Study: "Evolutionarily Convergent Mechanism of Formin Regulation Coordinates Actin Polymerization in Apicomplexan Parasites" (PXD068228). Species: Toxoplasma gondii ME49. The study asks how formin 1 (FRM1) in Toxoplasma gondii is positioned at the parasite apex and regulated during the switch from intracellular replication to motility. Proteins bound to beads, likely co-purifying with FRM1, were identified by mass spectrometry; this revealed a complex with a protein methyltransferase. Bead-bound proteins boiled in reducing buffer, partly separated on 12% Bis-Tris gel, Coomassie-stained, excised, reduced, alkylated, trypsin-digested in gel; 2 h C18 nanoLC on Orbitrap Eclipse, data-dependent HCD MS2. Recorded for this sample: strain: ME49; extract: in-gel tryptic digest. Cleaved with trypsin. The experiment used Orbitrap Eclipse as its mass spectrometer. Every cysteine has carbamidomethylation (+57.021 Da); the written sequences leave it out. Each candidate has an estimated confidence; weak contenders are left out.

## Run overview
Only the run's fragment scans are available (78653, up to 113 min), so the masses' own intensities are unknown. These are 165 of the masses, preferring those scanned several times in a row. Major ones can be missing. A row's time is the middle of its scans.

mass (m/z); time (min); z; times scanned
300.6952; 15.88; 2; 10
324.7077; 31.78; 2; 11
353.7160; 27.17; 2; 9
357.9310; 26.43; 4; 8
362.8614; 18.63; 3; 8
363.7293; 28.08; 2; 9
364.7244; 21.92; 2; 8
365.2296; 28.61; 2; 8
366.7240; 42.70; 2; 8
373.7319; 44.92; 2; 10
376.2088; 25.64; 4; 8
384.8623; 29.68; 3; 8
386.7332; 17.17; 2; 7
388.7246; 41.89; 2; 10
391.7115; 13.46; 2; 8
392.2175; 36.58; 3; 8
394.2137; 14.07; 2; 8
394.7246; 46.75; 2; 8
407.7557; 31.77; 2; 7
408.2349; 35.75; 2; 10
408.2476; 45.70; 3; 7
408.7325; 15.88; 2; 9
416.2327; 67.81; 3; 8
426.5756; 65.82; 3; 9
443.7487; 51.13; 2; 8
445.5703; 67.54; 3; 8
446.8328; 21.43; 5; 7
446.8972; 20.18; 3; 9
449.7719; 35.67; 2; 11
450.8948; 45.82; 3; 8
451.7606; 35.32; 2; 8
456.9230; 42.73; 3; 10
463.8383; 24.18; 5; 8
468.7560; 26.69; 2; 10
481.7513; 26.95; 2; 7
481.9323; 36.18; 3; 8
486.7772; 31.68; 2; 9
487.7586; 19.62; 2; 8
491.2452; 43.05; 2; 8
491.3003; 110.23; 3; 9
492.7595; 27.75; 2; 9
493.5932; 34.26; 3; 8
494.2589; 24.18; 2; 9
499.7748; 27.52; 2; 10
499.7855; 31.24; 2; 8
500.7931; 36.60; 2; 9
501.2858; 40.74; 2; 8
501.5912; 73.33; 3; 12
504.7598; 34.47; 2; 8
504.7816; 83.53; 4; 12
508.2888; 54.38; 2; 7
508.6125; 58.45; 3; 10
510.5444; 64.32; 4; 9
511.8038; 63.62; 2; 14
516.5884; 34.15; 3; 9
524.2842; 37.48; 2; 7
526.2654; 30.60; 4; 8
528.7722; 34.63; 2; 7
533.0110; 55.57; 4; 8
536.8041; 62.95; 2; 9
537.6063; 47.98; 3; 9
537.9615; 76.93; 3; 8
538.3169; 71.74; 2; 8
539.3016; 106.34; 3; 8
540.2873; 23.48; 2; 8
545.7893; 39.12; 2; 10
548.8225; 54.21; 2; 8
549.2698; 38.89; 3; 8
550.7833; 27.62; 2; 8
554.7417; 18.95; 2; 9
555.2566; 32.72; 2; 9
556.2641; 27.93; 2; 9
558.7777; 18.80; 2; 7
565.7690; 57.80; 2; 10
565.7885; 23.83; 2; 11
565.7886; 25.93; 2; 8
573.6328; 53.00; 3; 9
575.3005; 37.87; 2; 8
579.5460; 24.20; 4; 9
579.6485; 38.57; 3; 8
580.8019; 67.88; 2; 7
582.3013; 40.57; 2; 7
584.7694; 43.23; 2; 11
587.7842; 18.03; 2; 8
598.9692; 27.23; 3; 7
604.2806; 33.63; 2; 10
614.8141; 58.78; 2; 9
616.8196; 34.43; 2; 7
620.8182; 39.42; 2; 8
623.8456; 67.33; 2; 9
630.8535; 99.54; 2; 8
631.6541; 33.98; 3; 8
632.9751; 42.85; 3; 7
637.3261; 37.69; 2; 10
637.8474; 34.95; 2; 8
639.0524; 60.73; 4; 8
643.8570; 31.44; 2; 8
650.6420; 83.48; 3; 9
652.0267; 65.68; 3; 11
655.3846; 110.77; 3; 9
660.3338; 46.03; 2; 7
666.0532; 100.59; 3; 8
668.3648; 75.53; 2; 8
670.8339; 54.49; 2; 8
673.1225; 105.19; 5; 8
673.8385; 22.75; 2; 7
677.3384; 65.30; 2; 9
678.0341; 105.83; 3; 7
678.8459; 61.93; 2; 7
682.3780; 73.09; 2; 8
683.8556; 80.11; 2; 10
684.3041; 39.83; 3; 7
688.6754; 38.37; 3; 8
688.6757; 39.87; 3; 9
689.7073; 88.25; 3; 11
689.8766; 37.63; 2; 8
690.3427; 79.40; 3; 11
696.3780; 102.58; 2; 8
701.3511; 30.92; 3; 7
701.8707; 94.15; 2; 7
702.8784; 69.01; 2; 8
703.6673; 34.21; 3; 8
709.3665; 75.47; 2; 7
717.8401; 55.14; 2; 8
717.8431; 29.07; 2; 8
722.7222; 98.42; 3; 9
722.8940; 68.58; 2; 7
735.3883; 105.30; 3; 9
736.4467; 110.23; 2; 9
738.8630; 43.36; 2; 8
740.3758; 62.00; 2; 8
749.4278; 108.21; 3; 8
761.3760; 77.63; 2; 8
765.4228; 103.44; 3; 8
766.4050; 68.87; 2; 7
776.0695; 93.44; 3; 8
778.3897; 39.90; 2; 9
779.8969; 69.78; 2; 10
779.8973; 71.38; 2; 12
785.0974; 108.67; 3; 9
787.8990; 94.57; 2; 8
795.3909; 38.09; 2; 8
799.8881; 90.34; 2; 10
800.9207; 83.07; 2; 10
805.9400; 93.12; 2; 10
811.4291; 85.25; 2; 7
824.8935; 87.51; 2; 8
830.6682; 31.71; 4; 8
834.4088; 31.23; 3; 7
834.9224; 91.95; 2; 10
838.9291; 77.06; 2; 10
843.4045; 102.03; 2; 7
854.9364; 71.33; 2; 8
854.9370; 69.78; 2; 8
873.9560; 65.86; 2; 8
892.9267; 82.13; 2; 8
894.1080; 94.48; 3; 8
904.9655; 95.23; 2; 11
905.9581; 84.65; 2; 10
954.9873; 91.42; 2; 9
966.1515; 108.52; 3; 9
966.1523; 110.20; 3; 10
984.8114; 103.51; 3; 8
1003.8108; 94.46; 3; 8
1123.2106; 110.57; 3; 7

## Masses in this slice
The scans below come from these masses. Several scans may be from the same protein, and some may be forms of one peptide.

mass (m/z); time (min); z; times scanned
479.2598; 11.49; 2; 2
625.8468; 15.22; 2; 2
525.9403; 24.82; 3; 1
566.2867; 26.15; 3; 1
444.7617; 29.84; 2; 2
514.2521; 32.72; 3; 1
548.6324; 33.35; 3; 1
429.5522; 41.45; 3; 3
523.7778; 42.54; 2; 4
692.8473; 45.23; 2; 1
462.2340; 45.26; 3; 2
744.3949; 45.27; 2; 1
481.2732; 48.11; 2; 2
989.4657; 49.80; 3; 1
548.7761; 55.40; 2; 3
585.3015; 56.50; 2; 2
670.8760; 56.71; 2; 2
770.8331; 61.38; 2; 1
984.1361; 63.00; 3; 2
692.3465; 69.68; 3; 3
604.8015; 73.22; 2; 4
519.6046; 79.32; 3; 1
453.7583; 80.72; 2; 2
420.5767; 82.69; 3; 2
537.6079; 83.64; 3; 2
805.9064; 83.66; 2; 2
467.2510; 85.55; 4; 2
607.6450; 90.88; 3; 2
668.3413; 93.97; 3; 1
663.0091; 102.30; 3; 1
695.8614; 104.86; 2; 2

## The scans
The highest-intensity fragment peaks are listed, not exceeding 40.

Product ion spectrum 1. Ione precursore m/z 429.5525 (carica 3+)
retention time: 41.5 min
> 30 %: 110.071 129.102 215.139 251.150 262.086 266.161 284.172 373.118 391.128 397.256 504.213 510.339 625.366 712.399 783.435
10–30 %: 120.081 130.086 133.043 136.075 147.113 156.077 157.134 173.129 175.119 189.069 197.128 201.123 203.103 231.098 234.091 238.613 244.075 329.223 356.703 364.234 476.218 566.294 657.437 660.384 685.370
Sequence: CTEIASDILHK 0.99
Identified fragments: 110.071 = imm H; 129.102 = y1-H2O; 130.086 = y1-NH3; 133.043 = a1; 147.113 = y1; 203.103 = int. TE-CO; 231.098 = int. TE; 234.091 = a2; 244.075 = b2-H2O; 251.150 = int. LH; 262.086 = b2; 266.161 = y2-H2O; 284.172 = y2; 356.703 = y6++; 364.234 = int. ILH; 373.118 = b3-H2O; 391.128 = b3; 397.256 = y3; 476.218 = a4; 504.213 = b4; 510.339 = y4; 625.366 = y5; 712.399 = y6; 783.435 = y7

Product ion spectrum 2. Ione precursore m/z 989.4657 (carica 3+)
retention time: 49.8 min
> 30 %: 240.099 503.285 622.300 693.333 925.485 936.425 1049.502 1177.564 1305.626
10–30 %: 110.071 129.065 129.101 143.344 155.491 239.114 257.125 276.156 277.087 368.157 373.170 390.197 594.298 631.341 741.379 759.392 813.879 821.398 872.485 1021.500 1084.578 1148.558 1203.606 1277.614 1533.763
Sequence: GQEGLHAQDIQQQQQEEM[+15.9949]IQQLNEK 0.99
Identified fragments: 110.071 = imm H; 129.101 = y1-H2O; 257.125 = int. QQ; 276.156 = y2; 277.087 = int. EM[+15.9949]; 373.170 = y3-NH3; 390.197 = y3; 503.285 = y4; 594.298 = a6; 622.300 = b6; 631.341 = y5; 693.333 = b7; 741.379 = y6-H2O; 759.392 = y6; 821.398 = b8; 872.485 = y7; 936.425 = b9; 1049.502 = b10; 1148.558 = y9; 1177.564 = b11; 1277.614 = y10; 1305.626 = b12

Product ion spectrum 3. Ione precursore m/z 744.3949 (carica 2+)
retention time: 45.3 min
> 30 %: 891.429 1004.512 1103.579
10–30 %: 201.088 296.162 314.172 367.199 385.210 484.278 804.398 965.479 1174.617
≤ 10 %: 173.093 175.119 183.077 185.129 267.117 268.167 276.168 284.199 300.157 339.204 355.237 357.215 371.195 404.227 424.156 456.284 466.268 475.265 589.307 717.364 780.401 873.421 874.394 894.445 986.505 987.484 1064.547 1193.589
Sequence: EALAVLSSQNAQTR 0.99
Identified fragments: 173.093 = a2; 175.119 = y1; 183.077 = b2-H2O; 185.129 = int. AL; 201.088 = b2; 276.168 = y2; 284.199 = int. LAV; 296.162 = b3-H2O; 314.172 = b3; 355.237 = int. ALAV; 357.215 = a4; 367.199 = b4-H2O; 385.210 = b4; 404.227 = y3; 456.284 = a5; 466.268 = b5-H2O; 475.265 = y4; 484.278 = b5; 589.307 = y5; 717.364 = y6; 804.398 = y7; 873.421 = y8-H2O; 891.429 = y8; 986.505 = y9-H2O; 987.484 = y9-NH3; 1004.512 = y9; 1103.579 = y10; 1174.617 = y11
Probably co-isolated: MYEVANSYVQQR, charge 2, m/z 744.35; its peaks: 424.156 = b3; 780.401 = y6; 894.445 = y7; 965.479 = y8; 1064.547 = y9; 1193.589 = y10

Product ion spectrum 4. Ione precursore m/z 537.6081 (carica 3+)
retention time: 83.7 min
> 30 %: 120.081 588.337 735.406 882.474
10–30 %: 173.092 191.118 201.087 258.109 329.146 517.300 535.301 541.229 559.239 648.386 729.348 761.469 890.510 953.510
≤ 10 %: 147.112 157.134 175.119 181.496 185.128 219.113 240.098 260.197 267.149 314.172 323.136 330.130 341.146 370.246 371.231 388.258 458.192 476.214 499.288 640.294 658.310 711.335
Sequence: AEEQTVAFFAEQLK 0.99
Identified fragments: 120.081 = imm F; 147.112 = y1; 173.092 = a2; 191.118 = int. AF-CO; 201.087 = b2; 219.113 = int. AF; 240.098 = int. EQ-H2O; 258.109 = int. EQ; 260.197 = y2; 329.146 = int. AEQ; 330.130 = b3; 370.246 = y3-H2O; 371.231 = y3-NH3; 388.258 = y3; 458.192 = b4; 476.214 = int. FAEQ; 499.288 = y4-H2O; 517.300 = y4; 541.229 = b5-H2O; 559.239 = b5; 588.337 = y5; 640.294 = b6-H2O; 658.310 = b6; 711.335 = b7-H2O; 729.348 = b7; 735.406 = y6; 882.474 = y7; 953.510 = y8

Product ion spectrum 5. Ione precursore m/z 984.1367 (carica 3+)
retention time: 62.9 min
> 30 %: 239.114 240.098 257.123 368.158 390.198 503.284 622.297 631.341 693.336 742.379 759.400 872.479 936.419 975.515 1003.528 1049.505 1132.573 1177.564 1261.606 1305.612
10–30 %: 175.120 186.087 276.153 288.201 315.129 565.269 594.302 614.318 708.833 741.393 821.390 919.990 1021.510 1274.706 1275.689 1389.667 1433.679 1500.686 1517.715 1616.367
Against scan 2, this peptide measures about 15.99 Da lighter. Shared peaks include that scan's b11, b12, y2, y3, y4, y5, y6 and y7. Moved by the same mass: scan 2's y9 to 1132.573, y10 to 1261.606.
Sequence: GQEGLHAQDIQQQQQEEMIQQLNEK 0.99
Identified fragments: 186.087 = b2; 257.123 = int. QQ; 276.153 = y2; 315.129 = b3; 390.198 = y3; 503.284 = y4; 594.302 = a6; 614.318 = y5-NH3; 622.297 = b6; 631.341 = y5; 693.336 = b7; 708.833 = b13-NH3++; 741.393 = y6-H2O; 742.379 = y6-NH3; 759.400 = y6; 821.390 = b8; 872.479 = y7; 936.419 = b9; 1003.528 = y8; 1021.510 = a10; 1049.505 = b10; 1132.573 = y9; 1177.564 = b11; 1261.606 = y10; 1305.612 = b12; 1389.667 = y11; 1433.679 = b13; 1500.686 = y12-NH3; 1517.715 = y12

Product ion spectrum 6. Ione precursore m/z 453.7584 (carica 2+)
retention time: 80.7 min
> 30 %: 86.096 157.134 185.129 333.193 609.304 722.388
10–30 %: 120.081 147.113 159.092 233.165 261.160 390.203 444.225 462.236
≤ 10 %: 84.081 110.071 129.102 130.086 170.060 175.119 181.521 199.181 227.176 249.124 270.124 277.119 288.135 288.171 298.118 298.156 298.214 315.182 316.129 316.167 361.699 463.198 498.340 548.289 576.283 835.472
Sequence: ALLFEWK 0.99
Identified fragments: 84.081 = imm K-NH3; 86.096 = imm L/I; 120.081 = imm F; 129.102 = y1-H2O; 130.086 = y1-NH3; 147.113 = y1; 157.134 = a2; 159.092 = imm W; 185.129 = b2; 199.181 = int. LL-CO; 227.176 = int. LL; 233.165 = int. LF-CO; 249.124 = int. FE-CO; 261.160 = int. LF; 277.119 = int. FE; 288.135 = int. EW-CO; 298.118 = int. EW-H2O; 298.214 = b3; 315.182 = y2-H2O; 316.129 = int. EW; 316.167 = y2-NH3; 333.193 = y2; 361.699 = y5++; 390.203 = int. LFE; 444.225 = y3-H2O; 462.236 = y3; 463.198 = int. FEW; 576.283 = int. LFEW; 609.304 = y4; 722.388 = y5; 835.472 = y6

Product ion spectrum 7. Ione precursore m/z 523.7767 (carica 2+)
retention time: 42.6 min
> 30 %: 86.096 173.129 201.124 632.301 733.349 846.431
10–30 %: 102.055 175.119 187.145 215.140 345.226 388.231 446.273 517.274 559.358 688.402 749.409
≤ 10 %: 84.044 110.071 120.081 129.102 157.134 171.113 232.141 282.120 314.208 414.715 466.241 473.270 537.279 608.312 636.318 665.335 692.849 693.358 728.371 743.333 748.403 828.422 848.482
Sequence: SLLTDEVNR 0.99
Identified fragments: 84.044 = imm E-H2O; 86.096 = imm L/I; 102.055 = imm E; 173.129 = a2; 175.119 = y1; 187.145 = int. LT-CO; 201.124 = b2; 215.140 = int. LT; 314.208 = b3; 388.231 = y3; 414.715 = y7-H2O++; 517.274 = y4; 632.301 = y5; 733.349 = y6; 828.422 = y7-H2O; 846.431 = y7

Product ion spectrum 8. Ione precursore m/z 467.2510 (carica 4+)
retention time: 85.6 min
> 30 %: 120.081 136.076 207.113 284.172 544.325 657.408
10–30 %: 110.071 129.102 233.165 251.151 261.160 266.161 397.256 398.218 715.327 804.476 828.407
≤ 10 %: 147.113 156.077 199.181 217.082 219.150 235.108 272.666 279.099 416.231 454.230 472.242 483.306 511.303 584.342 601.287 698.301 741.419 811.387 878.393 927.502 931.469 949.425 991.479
Sequence: AYDEKVENLFLFLHK 0.99
Identified fragments: 110.071 = imm H; 120.081 = imm F; 129.102 = y1-H2O; 136.076 = imm Y; 147.113 = y1; 207.113 = a2; 233.165 = int. LF-CO; 235.108 = b2; 251.151 = int. LH; 261.160 = int. LF; 266.161 = y2-H2O; 272.666 = y4++; 279.099 = int. YD; 284.172 = y2; 397.256 = y3; 398.218 = int. FLH; 472.242 = int. DEKV; 511.303 = int. LFLH; 544.325 = y4; 657.408 = y5; 804.476 = y6; 949.425 = b8

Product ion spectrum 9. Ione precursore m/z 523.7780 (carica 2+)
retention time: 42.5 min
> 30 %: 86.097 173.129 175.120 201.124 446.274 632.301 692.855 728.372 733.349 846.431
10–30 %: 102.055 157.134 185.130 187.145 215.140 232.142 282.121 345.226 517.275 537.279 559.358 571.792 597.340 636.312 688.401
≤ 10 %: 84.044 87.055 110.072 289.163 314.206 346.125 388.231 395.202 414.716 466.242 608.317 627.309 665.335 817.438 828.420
Same precursor as scan 7 and at about the same time. Recurring here: that scan's b2, b3, y1, y3, y4, y5, y6 and y7.
Sequence: SLLTDEVNR 0.99
Identified fragments: 84.044 = imm E-H2O; 86.097 = imm L/I; 87.055 = imm N; 102.055 = imm E; 173.129 = a2; 175.120 = y1; 187.145 = int. LT-CO; 201.124 = b2; 215.140 = int. LT; 289.163 = y2; 314.206 = b3; 346.125 = int. TDE; 388.231 = y3; 414.716 = y7-H2O++; 517.275 = y4; 632.301 = y5; 733.349 = y6; 828.420 = y7-H2O; 846.431 = y7

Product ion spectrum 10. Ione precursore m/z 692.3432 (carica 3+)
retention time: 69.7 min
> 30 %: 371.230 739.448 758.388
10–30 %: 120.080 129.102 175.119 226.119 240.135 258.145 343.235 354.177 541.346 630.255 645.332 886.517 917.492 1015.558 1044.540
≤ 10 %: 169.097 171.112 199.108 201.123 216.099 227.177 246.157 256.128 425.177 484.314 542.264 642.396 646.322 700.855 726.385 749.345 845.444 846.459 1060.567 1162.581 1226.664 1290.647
Sequence: ASQSSVPQQM[+15.9949]EFPTPLGVR 0.99
Identified fragments: 120.080 = imm F; 171.112 = int. LG; 175.119 = y1; 199.108 = int. PT; 216.099 = int. SQ; 226.119 = int. PQ; 354.177 = int. PQQ; 541.346 = y5; 542.264 = b6-H2O; 630.255 = int. PQQM[+15.9949]E; 642.396 = y6; 700.855 = y12-H2O++; 726.385 = y13-CH4SO++; 739.448 = y7; 758.388 = y13++; 886.517 = y8; 1015.558 = y9; 1162.581 = y10; 1290.647 = y11

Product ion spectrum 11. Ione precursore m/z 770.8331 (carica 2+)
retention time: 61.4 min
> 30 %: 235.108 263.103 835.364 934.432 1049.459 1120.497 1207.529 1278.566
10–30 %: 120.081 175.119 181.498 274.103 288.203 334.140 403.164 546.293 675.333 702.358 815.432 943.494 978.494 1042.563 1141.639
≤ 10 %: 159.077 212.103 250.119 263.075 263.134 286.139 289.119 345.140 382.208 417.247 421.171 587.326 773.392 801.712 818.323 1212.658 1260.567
Sequence: DFASADVCEEELR 0.99
Identified fragments: 120.081 = imm F; 159.077 = int. AS; 175.119 = y1; 235.108 = a2; 263.103 = b2; 274.103 = int. SAD; 286.139 = int. ADV; 288.203 = y2; 334.140 = b3; 345.140 = int. ASAD; 403.164 = b4-H2O; 417.247 = y3; 421.171 = b4; 546.293 = y4; 675.333 = y5; 835.364 = y6; 934.432 = y7; 1049.459 = y8; 1120.497 = y9; 1207.529 = y10; 1260.567 = y11-H2O; 1278.566 = y11
Probably co-isolated: AGTVAVVGLQAANVDR, charge 2, m/z 770.93; its peaks: 773.392 = y7; 943.494 = y9; 1042.563 = y10; 1141.639 = y11

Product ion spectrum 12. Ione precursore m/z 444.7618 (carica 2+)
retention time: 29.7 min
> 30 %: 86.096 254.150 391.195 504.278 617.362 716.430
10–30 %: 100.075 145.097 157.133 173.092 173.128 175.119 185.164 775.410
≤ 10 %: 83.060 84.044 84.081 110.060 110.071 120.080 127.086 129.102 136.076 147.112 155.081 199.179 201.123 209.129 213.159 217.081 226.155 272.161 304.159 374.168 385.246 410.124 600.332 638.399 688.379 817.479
Sequence: ATVLLSER 0.99
Identified fragments: 84.044 = imm E-H2O; 86.096 = imm L/I; 145.097 = a2; 155.081 = b2-H2O; 173.092 = b2; 173.128 = int. TV-CO; 175.119 = y1; 185.164 = int. VL-CO; 201.123 = int. TV; 213.159 = int. VL; 217.081 = int. SE; 254.150 = b3-H2O; 272.161 = b3; 304.159 = y2; 374.168 = y3-NH3; 385.246 = b4; 391.195 = y3; 504.278 = y4; 600.332 = y5-NH3; 617.362 = y5; 716.430 = y6; 817.479 = y7

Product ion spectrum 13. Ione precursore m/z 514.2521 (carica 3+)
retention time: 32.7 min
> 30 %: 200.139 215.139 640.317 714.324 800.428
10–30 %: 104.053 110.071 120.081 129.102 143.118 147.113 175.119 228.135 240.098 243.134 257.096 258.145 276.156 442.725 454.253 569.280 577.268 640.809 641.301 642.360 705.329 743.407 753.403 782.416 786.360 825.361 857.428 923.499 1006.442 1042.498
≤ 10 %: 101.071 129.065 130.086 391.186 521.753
Sequence: LEQQSLQHWDEK 0.99
Identified fragments: 101.071 = imm Q; 110.071 = imm H; 129.102 = y1-H2O; 130.086 = y1-NH3; 147.113 = y1; 215.139 = a2; 243.134 = b2; 258.145 = y2-H2O; 276.156 = y2; 391.186 = y3; 521.753 = y8++; 577.268 = y4; 640.809 = y10-H2O++; 641.301 = y10-NH3++; 705.329 = y11-H2O++; 714.324 = y5; 825.361 = y6-NH3; 1042.498 = y8

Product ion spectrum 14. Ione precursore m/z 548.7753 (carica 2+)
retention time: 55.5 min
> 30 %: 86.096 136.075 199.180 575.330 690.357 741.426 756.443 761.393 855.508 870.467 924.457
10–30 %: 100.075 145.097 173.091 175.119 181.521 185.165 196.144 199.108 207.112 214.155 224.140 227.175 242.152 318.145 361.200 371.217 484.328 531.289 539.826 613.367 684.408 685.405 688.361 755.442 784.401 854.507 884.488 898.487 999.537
Sequence: ATYADTIWR 0.99
Identified fragments: 86.096 = imm L/I; 136.075 = imm Y; 145.097 = a2; 173.091 = b2; 175.119 = y1; 318.145 = b3-H2O; 361.200 = y2; 575.330 = y4; 690.357 = y5; 761.393 = y6; 924.457 = y7
Probably co-isolated: QIVAAEVPLR, charge 2, m/z 548.33; its peaks: 242.152 = b2; 613.367 = y5; 684.408 = y6; 755.442 = y7; 854.507 = y8

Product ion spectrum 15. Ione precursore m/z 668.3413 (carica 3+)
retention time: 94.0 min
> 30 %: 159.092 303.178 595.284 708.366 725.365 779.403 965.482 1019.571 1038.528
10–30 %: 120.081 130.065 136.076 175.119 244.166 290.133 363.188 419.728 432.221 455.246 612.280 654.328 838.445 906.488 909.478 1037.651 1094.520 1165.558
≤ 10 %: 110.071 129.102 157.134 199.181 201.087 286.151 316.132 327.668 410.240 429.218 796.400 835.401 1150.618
Sequence: LPM[+15.9949]APQALAEWAIYEQR 0.98
Identified fragments: 136.076 = imm Y; 159.092 = imm W; 175.119 = y1; 201.087 = int. AE; 286.151 = y2-NH3; 303.178 = y2; 316.132 = int. PM[+15.9949]A; 410.240 = int. PQAL; 429.218 = b4; 432.221 = y3; 595.284 = y4; 612.280 = int. PM[+15.9949]APQA; 654.328 = b6; 708.366 = y5; 725.365 = b7; 779.403 = y6; 838.445 = b8; 909.478 = b9; 965.482 = y7; 1038.528 = b10; 1094.520 = y8; 1165.558 = y9

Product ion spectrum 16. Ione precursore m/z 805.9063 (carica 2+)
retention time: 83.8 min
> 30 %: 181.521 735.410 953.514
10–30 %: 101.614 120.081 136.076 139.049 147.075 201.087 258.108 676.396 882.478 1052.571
The same neutral mass as scan 4, in a different charge state and at about the same time. Recurring here: scan 4's b2, y6, y7 and y8.
Sequence: AEEQTVAFFAEQLK 0.90
Identified fragments: 120.081 = imm F; 201.087 = b2; 258.108 = int. EQ; 735.410 = y6; 882.478 = y7; 953.514 = y8; 1052.571 = y9

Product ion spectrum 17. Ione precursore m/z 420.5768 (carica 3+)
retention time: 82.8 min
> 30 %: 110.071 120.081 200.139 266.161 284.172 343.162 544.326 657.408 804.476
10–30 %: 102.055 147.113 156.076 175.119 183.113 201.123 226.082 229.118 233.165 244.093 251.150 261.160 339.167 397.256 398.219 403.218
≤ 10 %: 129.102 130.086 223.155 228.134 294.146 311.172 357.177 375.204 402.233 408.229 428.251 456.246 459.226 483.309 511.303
Relative to scan 8, this peptide measures about 606.27 Da lighter. Shared peaks include scan 8's y1, y2, y3, y4, y5 and y6. Shifted by that mass: that scan's b8 to 343.162 (b3 here).
Sequence: VENLFLFLHK 0.99
Identified fragments: 102.055 = imm E; 110.071 = imm H; 120.081 = imm F; 129.102 = y1-H2O; 130.086 = y1-NH3; 147.113 = y1; 200.139 = int. NL-CO; 201.123 = a2; 223.155 = int. LH-CO; 226.082 = int. EN-H2O; 228.134 = int. NL; 229.118 = b2; 233.165 = int. LF-CO; 244.093 = int. EN; 251.150 = int. LH; 261.160 = int. LF; 266.161 = y2-H2O; 284.172 = y2; 339.167 = int. ENL-H2O; 343.162 = b3; 357.177 = int. ENL; 375.204 = int. NLF; 397.256 = y3; 398.219 = int. FLH; 408.229 = int. FLF; 428.251 = a4; 456.246 = b4; 511.303 = int. LFLH; 544.326 = y4; 657.408 = y5; 804.476 = y6

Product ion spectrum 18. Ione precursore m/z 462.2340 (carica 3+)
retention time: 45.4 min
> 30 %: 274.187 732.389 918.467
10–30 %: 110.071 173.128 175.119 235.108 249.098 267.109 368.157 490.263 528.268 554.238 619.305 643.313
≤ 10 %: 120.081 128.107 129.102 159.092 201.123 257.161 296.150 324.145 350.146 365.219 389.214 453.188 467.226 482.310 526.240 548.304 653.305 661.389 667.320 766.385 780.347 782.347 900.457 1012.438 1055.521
Sequence: VTEHWLETDVR 0.99
Identified fragments: 110.071 = imm H; 159.092 = imm W; 173.128 = a2; 175.119 = y1; 201.123 = b2; 249.098 = int. EH-H2O; 257.161 = y2-NH3; 267.109 = int. EH; 274.187 = y2; 296.150 = int. HW-CO; 324.145 = int. HW; 350.146 = int. TEH-H2O; 368.157 = int. TEH; 389.214 = y3; 453.188 = int. EHW; 467.226 = b4; 490.263 = y4; 528.268 = y8++; 554.238 = int. TEHW; 619.305 = y5; 643.313 = y10++; 653.305 = b5; 732.389 = y6; 766.385 = b6; 900.457 = y7-H2O; 918.467 = y7; 1055.521 = y8

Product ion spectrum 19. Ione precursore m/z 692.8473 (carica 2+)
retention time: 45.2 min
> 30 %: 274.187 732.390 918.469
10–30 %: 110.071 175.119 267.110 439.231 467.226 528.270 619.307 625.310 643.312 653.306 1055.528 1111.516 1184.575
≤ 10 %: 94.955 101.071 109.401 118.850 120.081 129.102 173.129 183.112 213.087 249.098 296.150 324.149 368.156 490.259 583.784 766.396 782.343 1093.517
Same neutral mass as scan 18, in a different charge state and at about the same time. Shared peaks include scan 18's y2, y4, y5, y6, y7, y8, y8++ and y10++.
Sequence: VTEHWLETDVR 0.99
Identified fragments: 110.071 = imm H; 173.129 = a2; 175.119 = y1; 183.112 = b2-H2O; 249.098 = int. EH-H2O; 267.110 = int. EH; 274.187 = y2; 296.150 = int. HW-CO; 324.149 = int. HW; 368.156 = int. TEH; 439.231 = a4; 467.226 = b4; 490.259 = y4; 528.270 = y8++; 583.784 = y9-H2O++; 619.307 = y5; 625.310 = a5; 643.312 = y10++; 653.306 = b5; 732.390 = y6; 766.396 = b6; 918.469 = y7; 1055.528 = y8; 1111.516 = b9; 1184.575 = y9

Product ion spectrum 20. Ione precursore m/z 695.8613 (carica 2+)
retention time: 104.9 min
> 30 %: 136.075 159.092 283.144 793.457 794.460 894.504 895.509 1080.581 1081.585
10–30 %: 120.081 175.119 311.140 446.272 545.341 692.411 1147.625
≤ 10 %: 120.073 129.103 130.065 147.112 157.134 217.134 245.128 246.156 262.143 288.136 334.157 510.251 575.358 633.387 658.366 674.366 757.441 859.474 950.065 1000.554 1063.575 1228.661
Sequence: YFWTTFVSLAR 0.99
Identified fragments: 120.081 = imm F; 136.075 = imm Y; 159.092 = imm W; 175.119 = y1; 246.156 = y2; 283.144 = a2; 288.136 = int. WT; 311.140 = b2; 334.157 = int. FW; 446.272 = y4; 545.341 = y5; 692.411 = y6; 793.457 = y7; 894.504 = y8; 1080.581 = y9

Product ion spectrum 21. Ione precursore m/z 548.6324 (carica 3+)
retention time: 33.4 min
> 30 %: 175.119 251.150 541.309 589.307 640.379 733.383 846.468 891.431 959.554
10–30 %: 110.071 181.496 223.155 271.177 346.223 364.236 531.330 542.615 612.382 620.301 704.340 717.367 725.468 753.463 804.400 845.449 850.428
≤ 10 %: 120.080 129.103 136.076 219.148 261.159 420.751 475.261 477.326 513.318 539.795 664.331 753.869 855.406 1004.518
Against scan 3, this peptide measures about 156.10 Da heavier. The peaks in common include scan 3's y1, y4, y5, y6, y7, y8 and y9. Shifted by that mass: scan 3's b4 to 541.309 (b5 here), b5 to 640.379 (b6 here).
Sequence: REALAVLSSQNAQTR 0.99
Identified fragments: 175.119 = y1; 420.751 = b8++; 475.261 = y4; 513.318 = a5; 541.309 = b5; 589.307 = y5; 612.382 = a6; 640.379 = b6; 717.367 = y6; 725.468 = a7; 753.463 = b7; 804.400 = y7; 891.431 = y8; 1004.518 = y9

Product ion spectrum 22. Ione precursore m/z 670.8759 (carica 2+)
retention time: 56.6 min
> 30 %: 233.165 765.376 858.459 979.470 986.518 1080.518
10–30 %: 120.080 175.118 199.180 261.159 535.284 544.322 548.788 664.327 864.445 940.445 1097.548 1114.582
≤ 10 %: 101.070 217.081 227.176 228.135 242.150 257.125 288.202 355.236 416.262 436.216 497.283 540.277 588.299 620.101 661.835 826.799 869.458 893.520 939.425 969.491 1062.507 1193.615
Sequence: LLQQWQQQIR 0.99
Identified fragments: 101.070 = imm Q; 175.118 = y1; 199.180 = a2; 227.176 = b2; 288.202 = y2; 355.236 = b3; 416.262 = y3; 544.322 = y4; 858.459 = y6; 969.491 = y7-NH3; 986.518 = y7; 1097.548 = y8-NH3; 1114.582 = y8
Probably co-isolated: FLTDVTEVSSSR, charge 2, m/z 670.84; its peaks: 261.159 = b2; 436.216 = y4; 535.284 = y5; 664.327 = y6; 765.376 = y7; 864.445 = y8; 979.470 = y9; 1080.518 = y10

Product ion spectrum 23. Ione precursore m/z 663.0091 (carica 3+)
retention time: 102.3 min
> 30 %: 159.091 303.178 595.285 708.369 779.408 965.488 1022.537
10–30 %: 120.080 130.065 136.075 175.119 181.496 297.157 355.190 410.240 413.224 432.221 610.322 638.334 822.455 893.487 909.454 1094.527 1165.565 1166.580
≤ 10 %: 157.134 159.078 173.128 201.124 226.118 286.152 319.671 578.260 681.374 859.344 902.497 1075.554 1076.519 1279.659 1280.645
Compared with scan 15, the neutral mass is about 16.00 Da lighter. The peaks in common include that scan's y2, y3, y4, y5, y6, y7, y8 and y9. Moved by the same mass: that scan's b4 to 413.224, b6 to 638.334, b8 to 822.455, b9 to 893.487, b10 to 1022.537.
Sequence: LPMAPQALAEWAIYEQR 0.99
Identified fragments: 136.075 = imm Y; 159.091 = imm W; 175.119 = y1; 226.118 = int. PQ; 286.152 = y2-NH3; 297.157 = int. APQ; 303.178 = y2; 410.240 = int. PQAL; 413.224 = b4; 432.221 = y3; 578.260 = y4-NH3; 595.285 = y4; 610.322 = int. PQALAE; 638.334 = b6; 708.369 = y5; 779.408 = y6; 822.455 = b8; 893.487 = b9; 965.488 = y7; 1022.537 = b10; 1076.519 = y8-H2O; 1094.527 = y8; 1165.565 = y9; 1279.659 = b12

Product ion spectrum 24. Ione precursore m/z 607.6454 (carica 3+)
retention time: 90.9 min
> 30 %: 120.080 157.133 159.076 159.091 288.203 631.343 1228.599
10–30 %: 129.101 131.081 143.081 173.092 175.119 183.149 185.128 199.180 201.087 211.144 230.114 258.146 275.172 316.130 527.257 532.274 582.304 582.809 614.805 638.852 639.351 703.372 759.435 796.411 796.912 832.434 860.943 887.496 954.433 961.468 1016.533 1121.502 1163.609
Sequence: TGAWEIFEQKVEDLR 0.99
Identified fragments: 120.080 = imm F; 131.081 = a2; 159.076 = b2; 159.091 = imm W; 175.119 = y1; 230.114 = b3; 288.203 = y2; 316.130 = int. WE; 532.274 = y4; 582.304 = y9++; 582.809 = y9++ M+1; 631.343 = y5; 638.852 = y10++; 639.351 = y10++ M+1; 703.372 = y11++; 759.435 = y6; 796.411 = y12++; 796.912 = y12++ M+1; 887.496 = y7; 1016.533 = y8; 1163.609 = y9

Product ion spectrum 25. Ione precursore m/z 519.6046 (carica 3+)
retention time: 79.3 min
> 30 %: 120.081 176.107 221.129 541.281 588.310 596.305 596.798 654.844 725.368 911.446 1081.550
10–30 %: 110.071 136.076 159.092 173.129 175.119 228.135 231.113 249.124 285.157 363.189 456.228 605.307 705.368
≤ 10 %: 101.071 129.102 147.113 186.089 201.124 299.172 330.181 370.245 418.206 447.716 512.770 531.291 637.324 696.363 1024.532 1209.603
Sequence: FTVQGLWHGLQDR 0.99
Identified fragments: 101.071 = imm Q; 110.071 = imm H; 120.081 = imm F; 159.092 = imm W; 173.129 = int. TV-CO; 175.119 = y1; 186.089 = int. QG; 201.124 = int. TV; 221.129 = a2; 228.135 = int. VQ; 231.113 = b2-H2O; 249.124 = b2; 285.157 = int. VQG; 299.172 = int. QGL; 330.181 = b3-H2O; 363.189 = y6++; 418.206 = y3; 447.716 = y7-NH3++; 456.228 = y7++; 512.770 = y8++; 531.291 = y4; 541.281 = y9++; 588.310 = y5; 596.305 = y10-H2O++; 596.798 = y10-NH3++; 605.307 = y10++; 654.844 = y11++; 696.363 = y12-H2O++; 705.368 = y12++; 725.368 = y6; 911.446 = y7; 1024.532 = y8; 1081.550 = y9; 1209.603 = y10

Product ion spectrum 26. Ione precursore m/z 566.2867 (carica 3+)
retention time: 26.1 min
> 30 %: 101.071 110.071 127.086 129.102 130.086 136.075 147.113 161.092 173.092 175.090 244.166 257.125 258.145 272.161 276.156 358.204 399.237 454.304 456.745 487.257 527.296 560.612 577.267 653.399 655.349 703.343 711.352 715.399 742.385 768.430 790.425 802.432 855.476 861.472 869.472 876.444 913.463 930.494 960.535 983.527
Relative to scan 13, this peptide measures about 156.10 Da heavier. Recurring here: that scan's y1, y2 and y4. Shifted by that mass: that scan's b2 to 399.237 (b3 here).
Sequence: RLEQQSLQHWDEK 0.99
Identified fragments: 101.071 = imm Q; 110.071 = imm H; 127.086 = b2-NH3++; 129.102 = y1-H2O; 130.086 = y1-NH3; 147.113 = y1; 258.145 = y2-H2O; 276.156 = y2; 399.237 = b3; 527.296 = b4; 560.612 = precursor-NH3+++; 577.267 = y4; 655.349 = b5; 711.352 = b11++; 742.385 = b6; 855.476 = b7; 983.527 = b8

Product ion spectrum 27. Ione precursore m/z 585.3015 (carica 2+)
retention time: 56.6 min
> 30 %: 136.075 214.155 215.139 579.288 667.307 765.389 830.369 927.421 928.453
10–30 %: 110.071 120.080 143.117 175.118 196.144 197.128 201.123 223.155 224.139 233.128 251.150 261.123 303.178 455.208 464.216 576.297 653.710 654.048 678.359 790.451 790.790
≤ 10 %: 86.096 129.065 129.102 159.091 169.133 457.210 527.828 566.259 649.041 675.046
Sequence: QIYSVFEQR 0.99
Identified fragments: 86.096 = imm L/I; 120.080 = imm F; 136.075 = imm Y; 175.118 = y1; 214.155 = a2; 224.139 = b2-H2O; 303.178 = y2; 576.297 = precursor-H2O++; 579.288 = y4; 678.359 = y5; 765.389 = y6; 928.453 = y7

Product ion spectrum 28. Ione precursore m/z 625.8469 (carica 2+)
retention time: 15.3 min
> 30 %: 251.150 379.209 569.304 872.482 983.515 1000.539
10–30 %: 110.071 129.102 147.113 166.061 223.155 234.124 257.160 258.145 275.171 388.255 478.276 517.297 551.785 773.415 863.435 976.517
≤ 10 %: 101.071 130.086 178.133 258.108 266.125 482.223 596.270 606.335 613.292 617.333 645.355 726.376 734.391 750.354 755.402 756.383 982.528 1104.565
Sequence: LHQVQQEIQK 0.99
Identified fragments: 101.071 = imm Q; 110.071 = imm H; 129.102 = y1-H2O; 130.086 = y1-NH3; 147.113 = y1; 223.155 = a2; 251.150 = b2; 257.160 = y2-H2O; 258.108 = int. QE; 258.145 = y2-NH3; 266.125 = int. HQ; 275.171 = y2; 379.209 = b3; 388.255 = y3; 478.276 = b4; 517.297 = y4; 569.304 = y9++; 606.335 = b5; 617.333 = precursor-NH3++; 645.355 = y5; 734.391 = b6; 755.402 = y6-H2O; 756.383 = y6-NH3; 773.415 = y6; 863.435 = b7; 872.482 = y7; 976.517 = b8; 982.528 = y8-H2O; 983.515 = y8-NH3; 1000.539 = y8

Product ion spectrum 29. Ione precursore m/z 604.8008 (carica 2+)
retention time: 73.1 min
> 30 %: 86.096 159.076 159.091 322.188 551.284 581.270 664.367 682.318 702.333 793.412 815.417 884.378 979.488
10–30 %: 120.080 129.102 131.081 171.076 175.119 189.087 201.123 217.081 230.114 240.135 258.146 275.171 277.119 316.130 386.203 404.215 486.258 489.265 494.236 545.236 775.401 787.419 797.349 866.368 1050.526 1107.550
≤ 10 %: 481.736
Relative to scan 24, the neutral mass is about 612.33 Da lighter. Shared peaks include scan 24's b2 and b3. Shifted by that mass: that scan's y7 to 275.171 (y2 here), y8 to 404.215 (y3 here), y9 to 551.284 (y4 here).
Sequence: TGAWEIFEQK 0.99
Identified fragments: 86.096 = imm L/I; 120.080 = imm F; 129.102 = y1-H2O; 131.081 = a2; 159.076 = b2; 159.091 = imm W; 230.114 = b3; 258.146 = y2-NH3; 275.171 = y2; 277.119 = int. FE; 316.130 = int. WE; 386.203 = y3-H2O; 404.215 = y3; 481.736 = y7-NH3++; 545.236 = b5; 551.284 = y4; 664.367 = y5; 775.401 = y6-H2O; 793.412 = y6; 979.488 = y7; 1050.526 = y8; 1107.550 = y9

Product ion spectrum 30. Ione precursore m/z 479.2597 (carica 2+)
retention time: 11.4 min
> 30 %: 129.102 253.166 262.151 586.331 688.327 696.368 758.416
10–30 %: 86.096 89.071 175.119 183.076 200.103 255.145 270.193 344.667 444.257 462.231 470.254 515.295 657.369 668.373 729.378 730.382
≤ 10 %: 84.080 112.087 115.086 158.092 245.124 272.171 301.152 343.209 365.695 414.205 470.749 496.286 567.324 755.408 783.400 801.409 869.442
Sequence: LRPEAESR 0.99
Identified fragments: 86.096 = imm L/I; 112.087 = imm R-NH3; 158.092 = y1-NH3; 175.119 = y1; 245.124 = y2-NH3; 253.166 = b2-NH3; 262.151 = y2; 270.193 = b2; 344.667 = y6++; 414.205 = y7-NH3++; 462.231 = y4; 470.254 = precursor-H2O++; 470.749 = precursor-NH3++; 496.286 = b4; 567.324 = b5; 668.373 = a6; 688.327 = y6; 696.368 = b6; 755.408 = a7; 783.400 = b7
Probably co-isolated: GAATALGSGPR, charge 2, m/z 479.26; its peaks: 200.103 = b3; 272.171 = y2; 301.152 = b4; 586.331 = y6; 657.369 = y7; 758.416 = y8

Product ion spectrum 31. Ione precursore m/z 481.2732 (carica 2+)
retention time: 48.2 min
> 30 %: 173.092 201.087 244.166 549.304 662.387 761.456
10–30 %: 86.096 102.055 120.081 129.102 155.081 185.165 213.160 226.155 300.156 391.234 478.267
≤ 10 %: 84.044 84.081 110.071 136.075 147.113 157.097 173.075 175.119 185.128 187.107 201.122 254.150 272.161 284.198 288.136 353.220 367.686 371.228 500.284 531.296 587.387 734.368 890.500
Sequence: AEVIASFPK 0.99
Identified fragments: 84.044 = imm E-H2O; 84.081 = imm K-NH3; 86.096 = imm L/I; 102.055 = imm E; 120.081 = imm F; 129.102 = y1-H2O; 147.113 = y1; 173.092 = a2; 185.128 = int. IA; 185.165 = int. VI-CO; 201.087 = b2; 213.160 = int. VI; 226.155 = y2-H2O; 244.166 = y2; 272.161 = a3; 284.198 = int. VIA; 300.156 = b3; 371.228 = int. VIAS; 391.234 = y3; 478.267 = y4; 531.296 = y5-H2O; 549.304 = y5; 662.387 = y6; 761.456 = y7; 890.500 = y8

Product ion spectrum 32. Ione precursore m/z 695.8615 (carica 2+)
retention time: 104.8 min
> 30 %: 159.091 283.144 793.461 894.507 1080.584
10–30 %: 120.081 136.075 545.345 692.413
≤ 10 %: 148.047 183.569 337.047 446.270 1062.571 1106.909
The same precursor as scan 20 and at about the same time. Shared peaks include that scan's y4, y5, y6, y7, y8 and y9.
Sequence: YFWTTFVSLAR 0.99
Identified fragments: 120.081 = imm F; 136.075 = imm Y; 159.091 = imm W; 283.144 = a2; 446.270 = y4; 545.345 = y5; 692.413 = y6; 793.461 = y7; 894.507 = y8; 1062.571 = y9-H2O; 1080.584 = y9

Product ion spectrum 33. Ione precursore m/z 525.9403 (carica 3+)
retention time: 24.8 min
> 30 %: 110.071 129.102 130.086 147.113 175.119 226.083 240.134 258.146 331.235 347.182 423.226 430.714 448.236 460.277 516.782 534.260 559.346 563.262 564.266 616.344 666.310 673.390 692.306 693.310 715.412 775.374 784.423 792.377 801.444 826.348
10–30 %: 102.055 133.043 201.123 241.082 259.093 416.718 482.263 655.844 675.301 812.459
Sequence: QKELEM[+15.9949]QNVEAIK 0.99
Identified fragments: 102.055 = imm E; 129.102 = y1-H2O; 130.086 = y1-NH3; 147.113 = y1; 240.134 = b2-NH3; 331.235 = y3; 460.277 = y4; 482.263 = b4-NH3; 559.346 = y5; 673.390 = y6; 775.374 = b6; 784.423 = y7-NH3; 801.444 = y7

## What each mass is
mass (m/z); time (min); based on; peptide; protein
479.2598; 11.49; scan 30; LRPEAESR; Guanylate-binding protein, N-terminal domain-containing protein (A0A125YQM6)
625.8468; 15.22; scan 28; LHQVQQEIQK; Guanylate-binding protein, N-terminal domain-containing protein (A0A125YQM6)
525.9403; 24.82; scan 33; QKELEM[+15.9949]QNVEAIK; Guanylate-binding protein, N-terminal domain-containing protein (A0A125YQM6)
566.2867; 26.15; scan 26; RLEQQSLQHWDEK; Guanylate-binding protein, N-terminal domain-containing protein (A0A125YQM6)
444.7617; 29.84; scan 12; ATVLLSER; Guanylate-binding protein, N-terminal domain-containing protein (A0A125YQM6)
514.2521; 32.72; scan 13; LEQQSLQHWDEK; Guanylate-binding protein, N-terminal domain-containing protein (A0A125YQM6)
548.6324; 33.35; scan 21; REALAVLSSQNAQTR; Guanylate-binding protein, N-terminal domain-containing protein (A0A125YQM6)
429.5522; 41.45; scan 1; CTEIASDILHK; Guanylate-binding protein, N-terminal domain-containing protein (A0A125YQM6)
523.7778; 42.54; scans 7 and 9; SLLTDEVNR; Guanylate-binding protein, N-terminal domain-containing protein (A0A125YQM6)
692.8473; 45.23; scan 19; VTEHWLETDVR; Guanylate-binding protein, N-terminal domain-containing protein (A0A125YQM6)
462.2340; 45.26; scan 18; VTEHWLETDVR; Guanylate-binding protein, N-terminal domain-containing protein (A0A125YQM6)
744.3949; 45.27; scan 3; EALAVLSSQNAQTR; Guanylate-binding protein, N-terminal domain-containing protein (A0A125YQM6)
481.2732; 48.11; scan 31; AEVIASFPK; Guanylate-binding protein, N-terminal domain-containing protein (A0A125YQM6)
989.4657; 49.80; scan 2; GQEGLHAQDIQQQQQEEM[+15.9949]IQQLNEK; Guanylate-binding protein, N-terminal domain-containing protein (A0A125YQM6)
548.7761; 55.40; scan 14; ATYADTIWR; Guanylate-binding protein, N-terminal domain-containing protein (A0A125YQM6)
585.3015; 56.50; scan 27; QIYSVFEQR; Guanylate-binding protein, N-terminal domain-containing protein (A0A125YQM6)
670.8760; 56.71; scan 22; LLQQWQQQIR; Guanylate-binding protein, N-terminal domain-containing protein (A0A125YQM6)
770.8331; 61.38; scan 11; DFASADVCEEELR; Guanylate-binding protein, N-terminal domain-containing protein (A0A125YQM6)
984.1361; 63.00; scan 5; GQEGLHAQDIQQQQQEEMIQQLNEK; Guanylate-binding protein, N-terminal domain-containing protein (A0A125YQM6)
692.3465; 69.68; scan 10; ASQSSVPQQM[+15.9949]EFPTPLGVR; Guanylate-binding protein, N-terminal domain-containing protein (A0A125YQM6)
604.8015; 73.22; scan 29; TGAWEIFEQK; Guanylate-binding protein, N-terminal domain-containing protein (A0A125YQM6)
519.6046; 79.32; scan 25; FTVQGLWHGLQDR; Guanylate-binding protein, N-terminal domain-containing protein (A0A125YQM6)
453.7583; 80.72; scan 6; ALLFEWK; Guanylate-binding protein, N-terminal domain-containing protein (A0A125YQM6)
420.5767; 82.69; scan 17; VENLFLFLHK; Guanylate-binding protein, N-terminal domain-containing protein (A0A125YQM6)
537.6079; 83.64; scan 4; AEEQTVAFFAEQLK; Guanylate-binding protein, N-terminal domain-containing protein (A0A125YQM6)
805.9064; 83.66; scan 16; AEEQTVAFFAEQLK; Guanylate-binding protein, N-terminal domain-containing protein (A0A125YQM6)
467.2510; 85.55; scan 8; AYDEKVENLFLFLHK; Guanylate-binding protein, N-terminal domain-containing protein (A0A125YQM6)
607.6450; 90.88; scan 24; TGAWEIFEQKVEDLR; Guanylate-binding protein, N-terminal domain-containing protein (A0A125YQM6)
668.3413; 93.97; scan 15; LPM[+15.9949]APQALAEWAIYEQR; Guanylate-binding protein, N-terminal domain-containing protein (A0A125YQM6)
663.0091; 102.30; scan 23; LPMAPQALAEWAIYEQR; Guanylate-binding protein, N-terminal domain-containing protein (A0A125YQM6)
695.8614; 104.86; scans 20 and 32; YFWTTFVSLAR; Guanylate-binding protein, N-terminal domain-containing protein (A0A125YQM6)

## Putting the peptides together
- Scans 1, 2, 3, 4, 5, 6, 7, 8, 9, 10, 11, 12, 13, 14, 15, 16, 17, 18, 19, 20, 21, 22, 23, 24, 25, 26, 27, 28, 29, 30, 31, 32 and 33: 27 peptides of Guanylate-binding protein, N-terminal domain-containing protein (TGME49_304990, A0A125YQM6). These scans cover residues 702-736, 760-769, 774-790, 794-802, 806-833, 846-859, 874-895, 899-907, 914-937, 944-952, 1004-1016, 1030-1071, 1076-1095, 1152-1164 and 1233-1251 of its 1281 residues.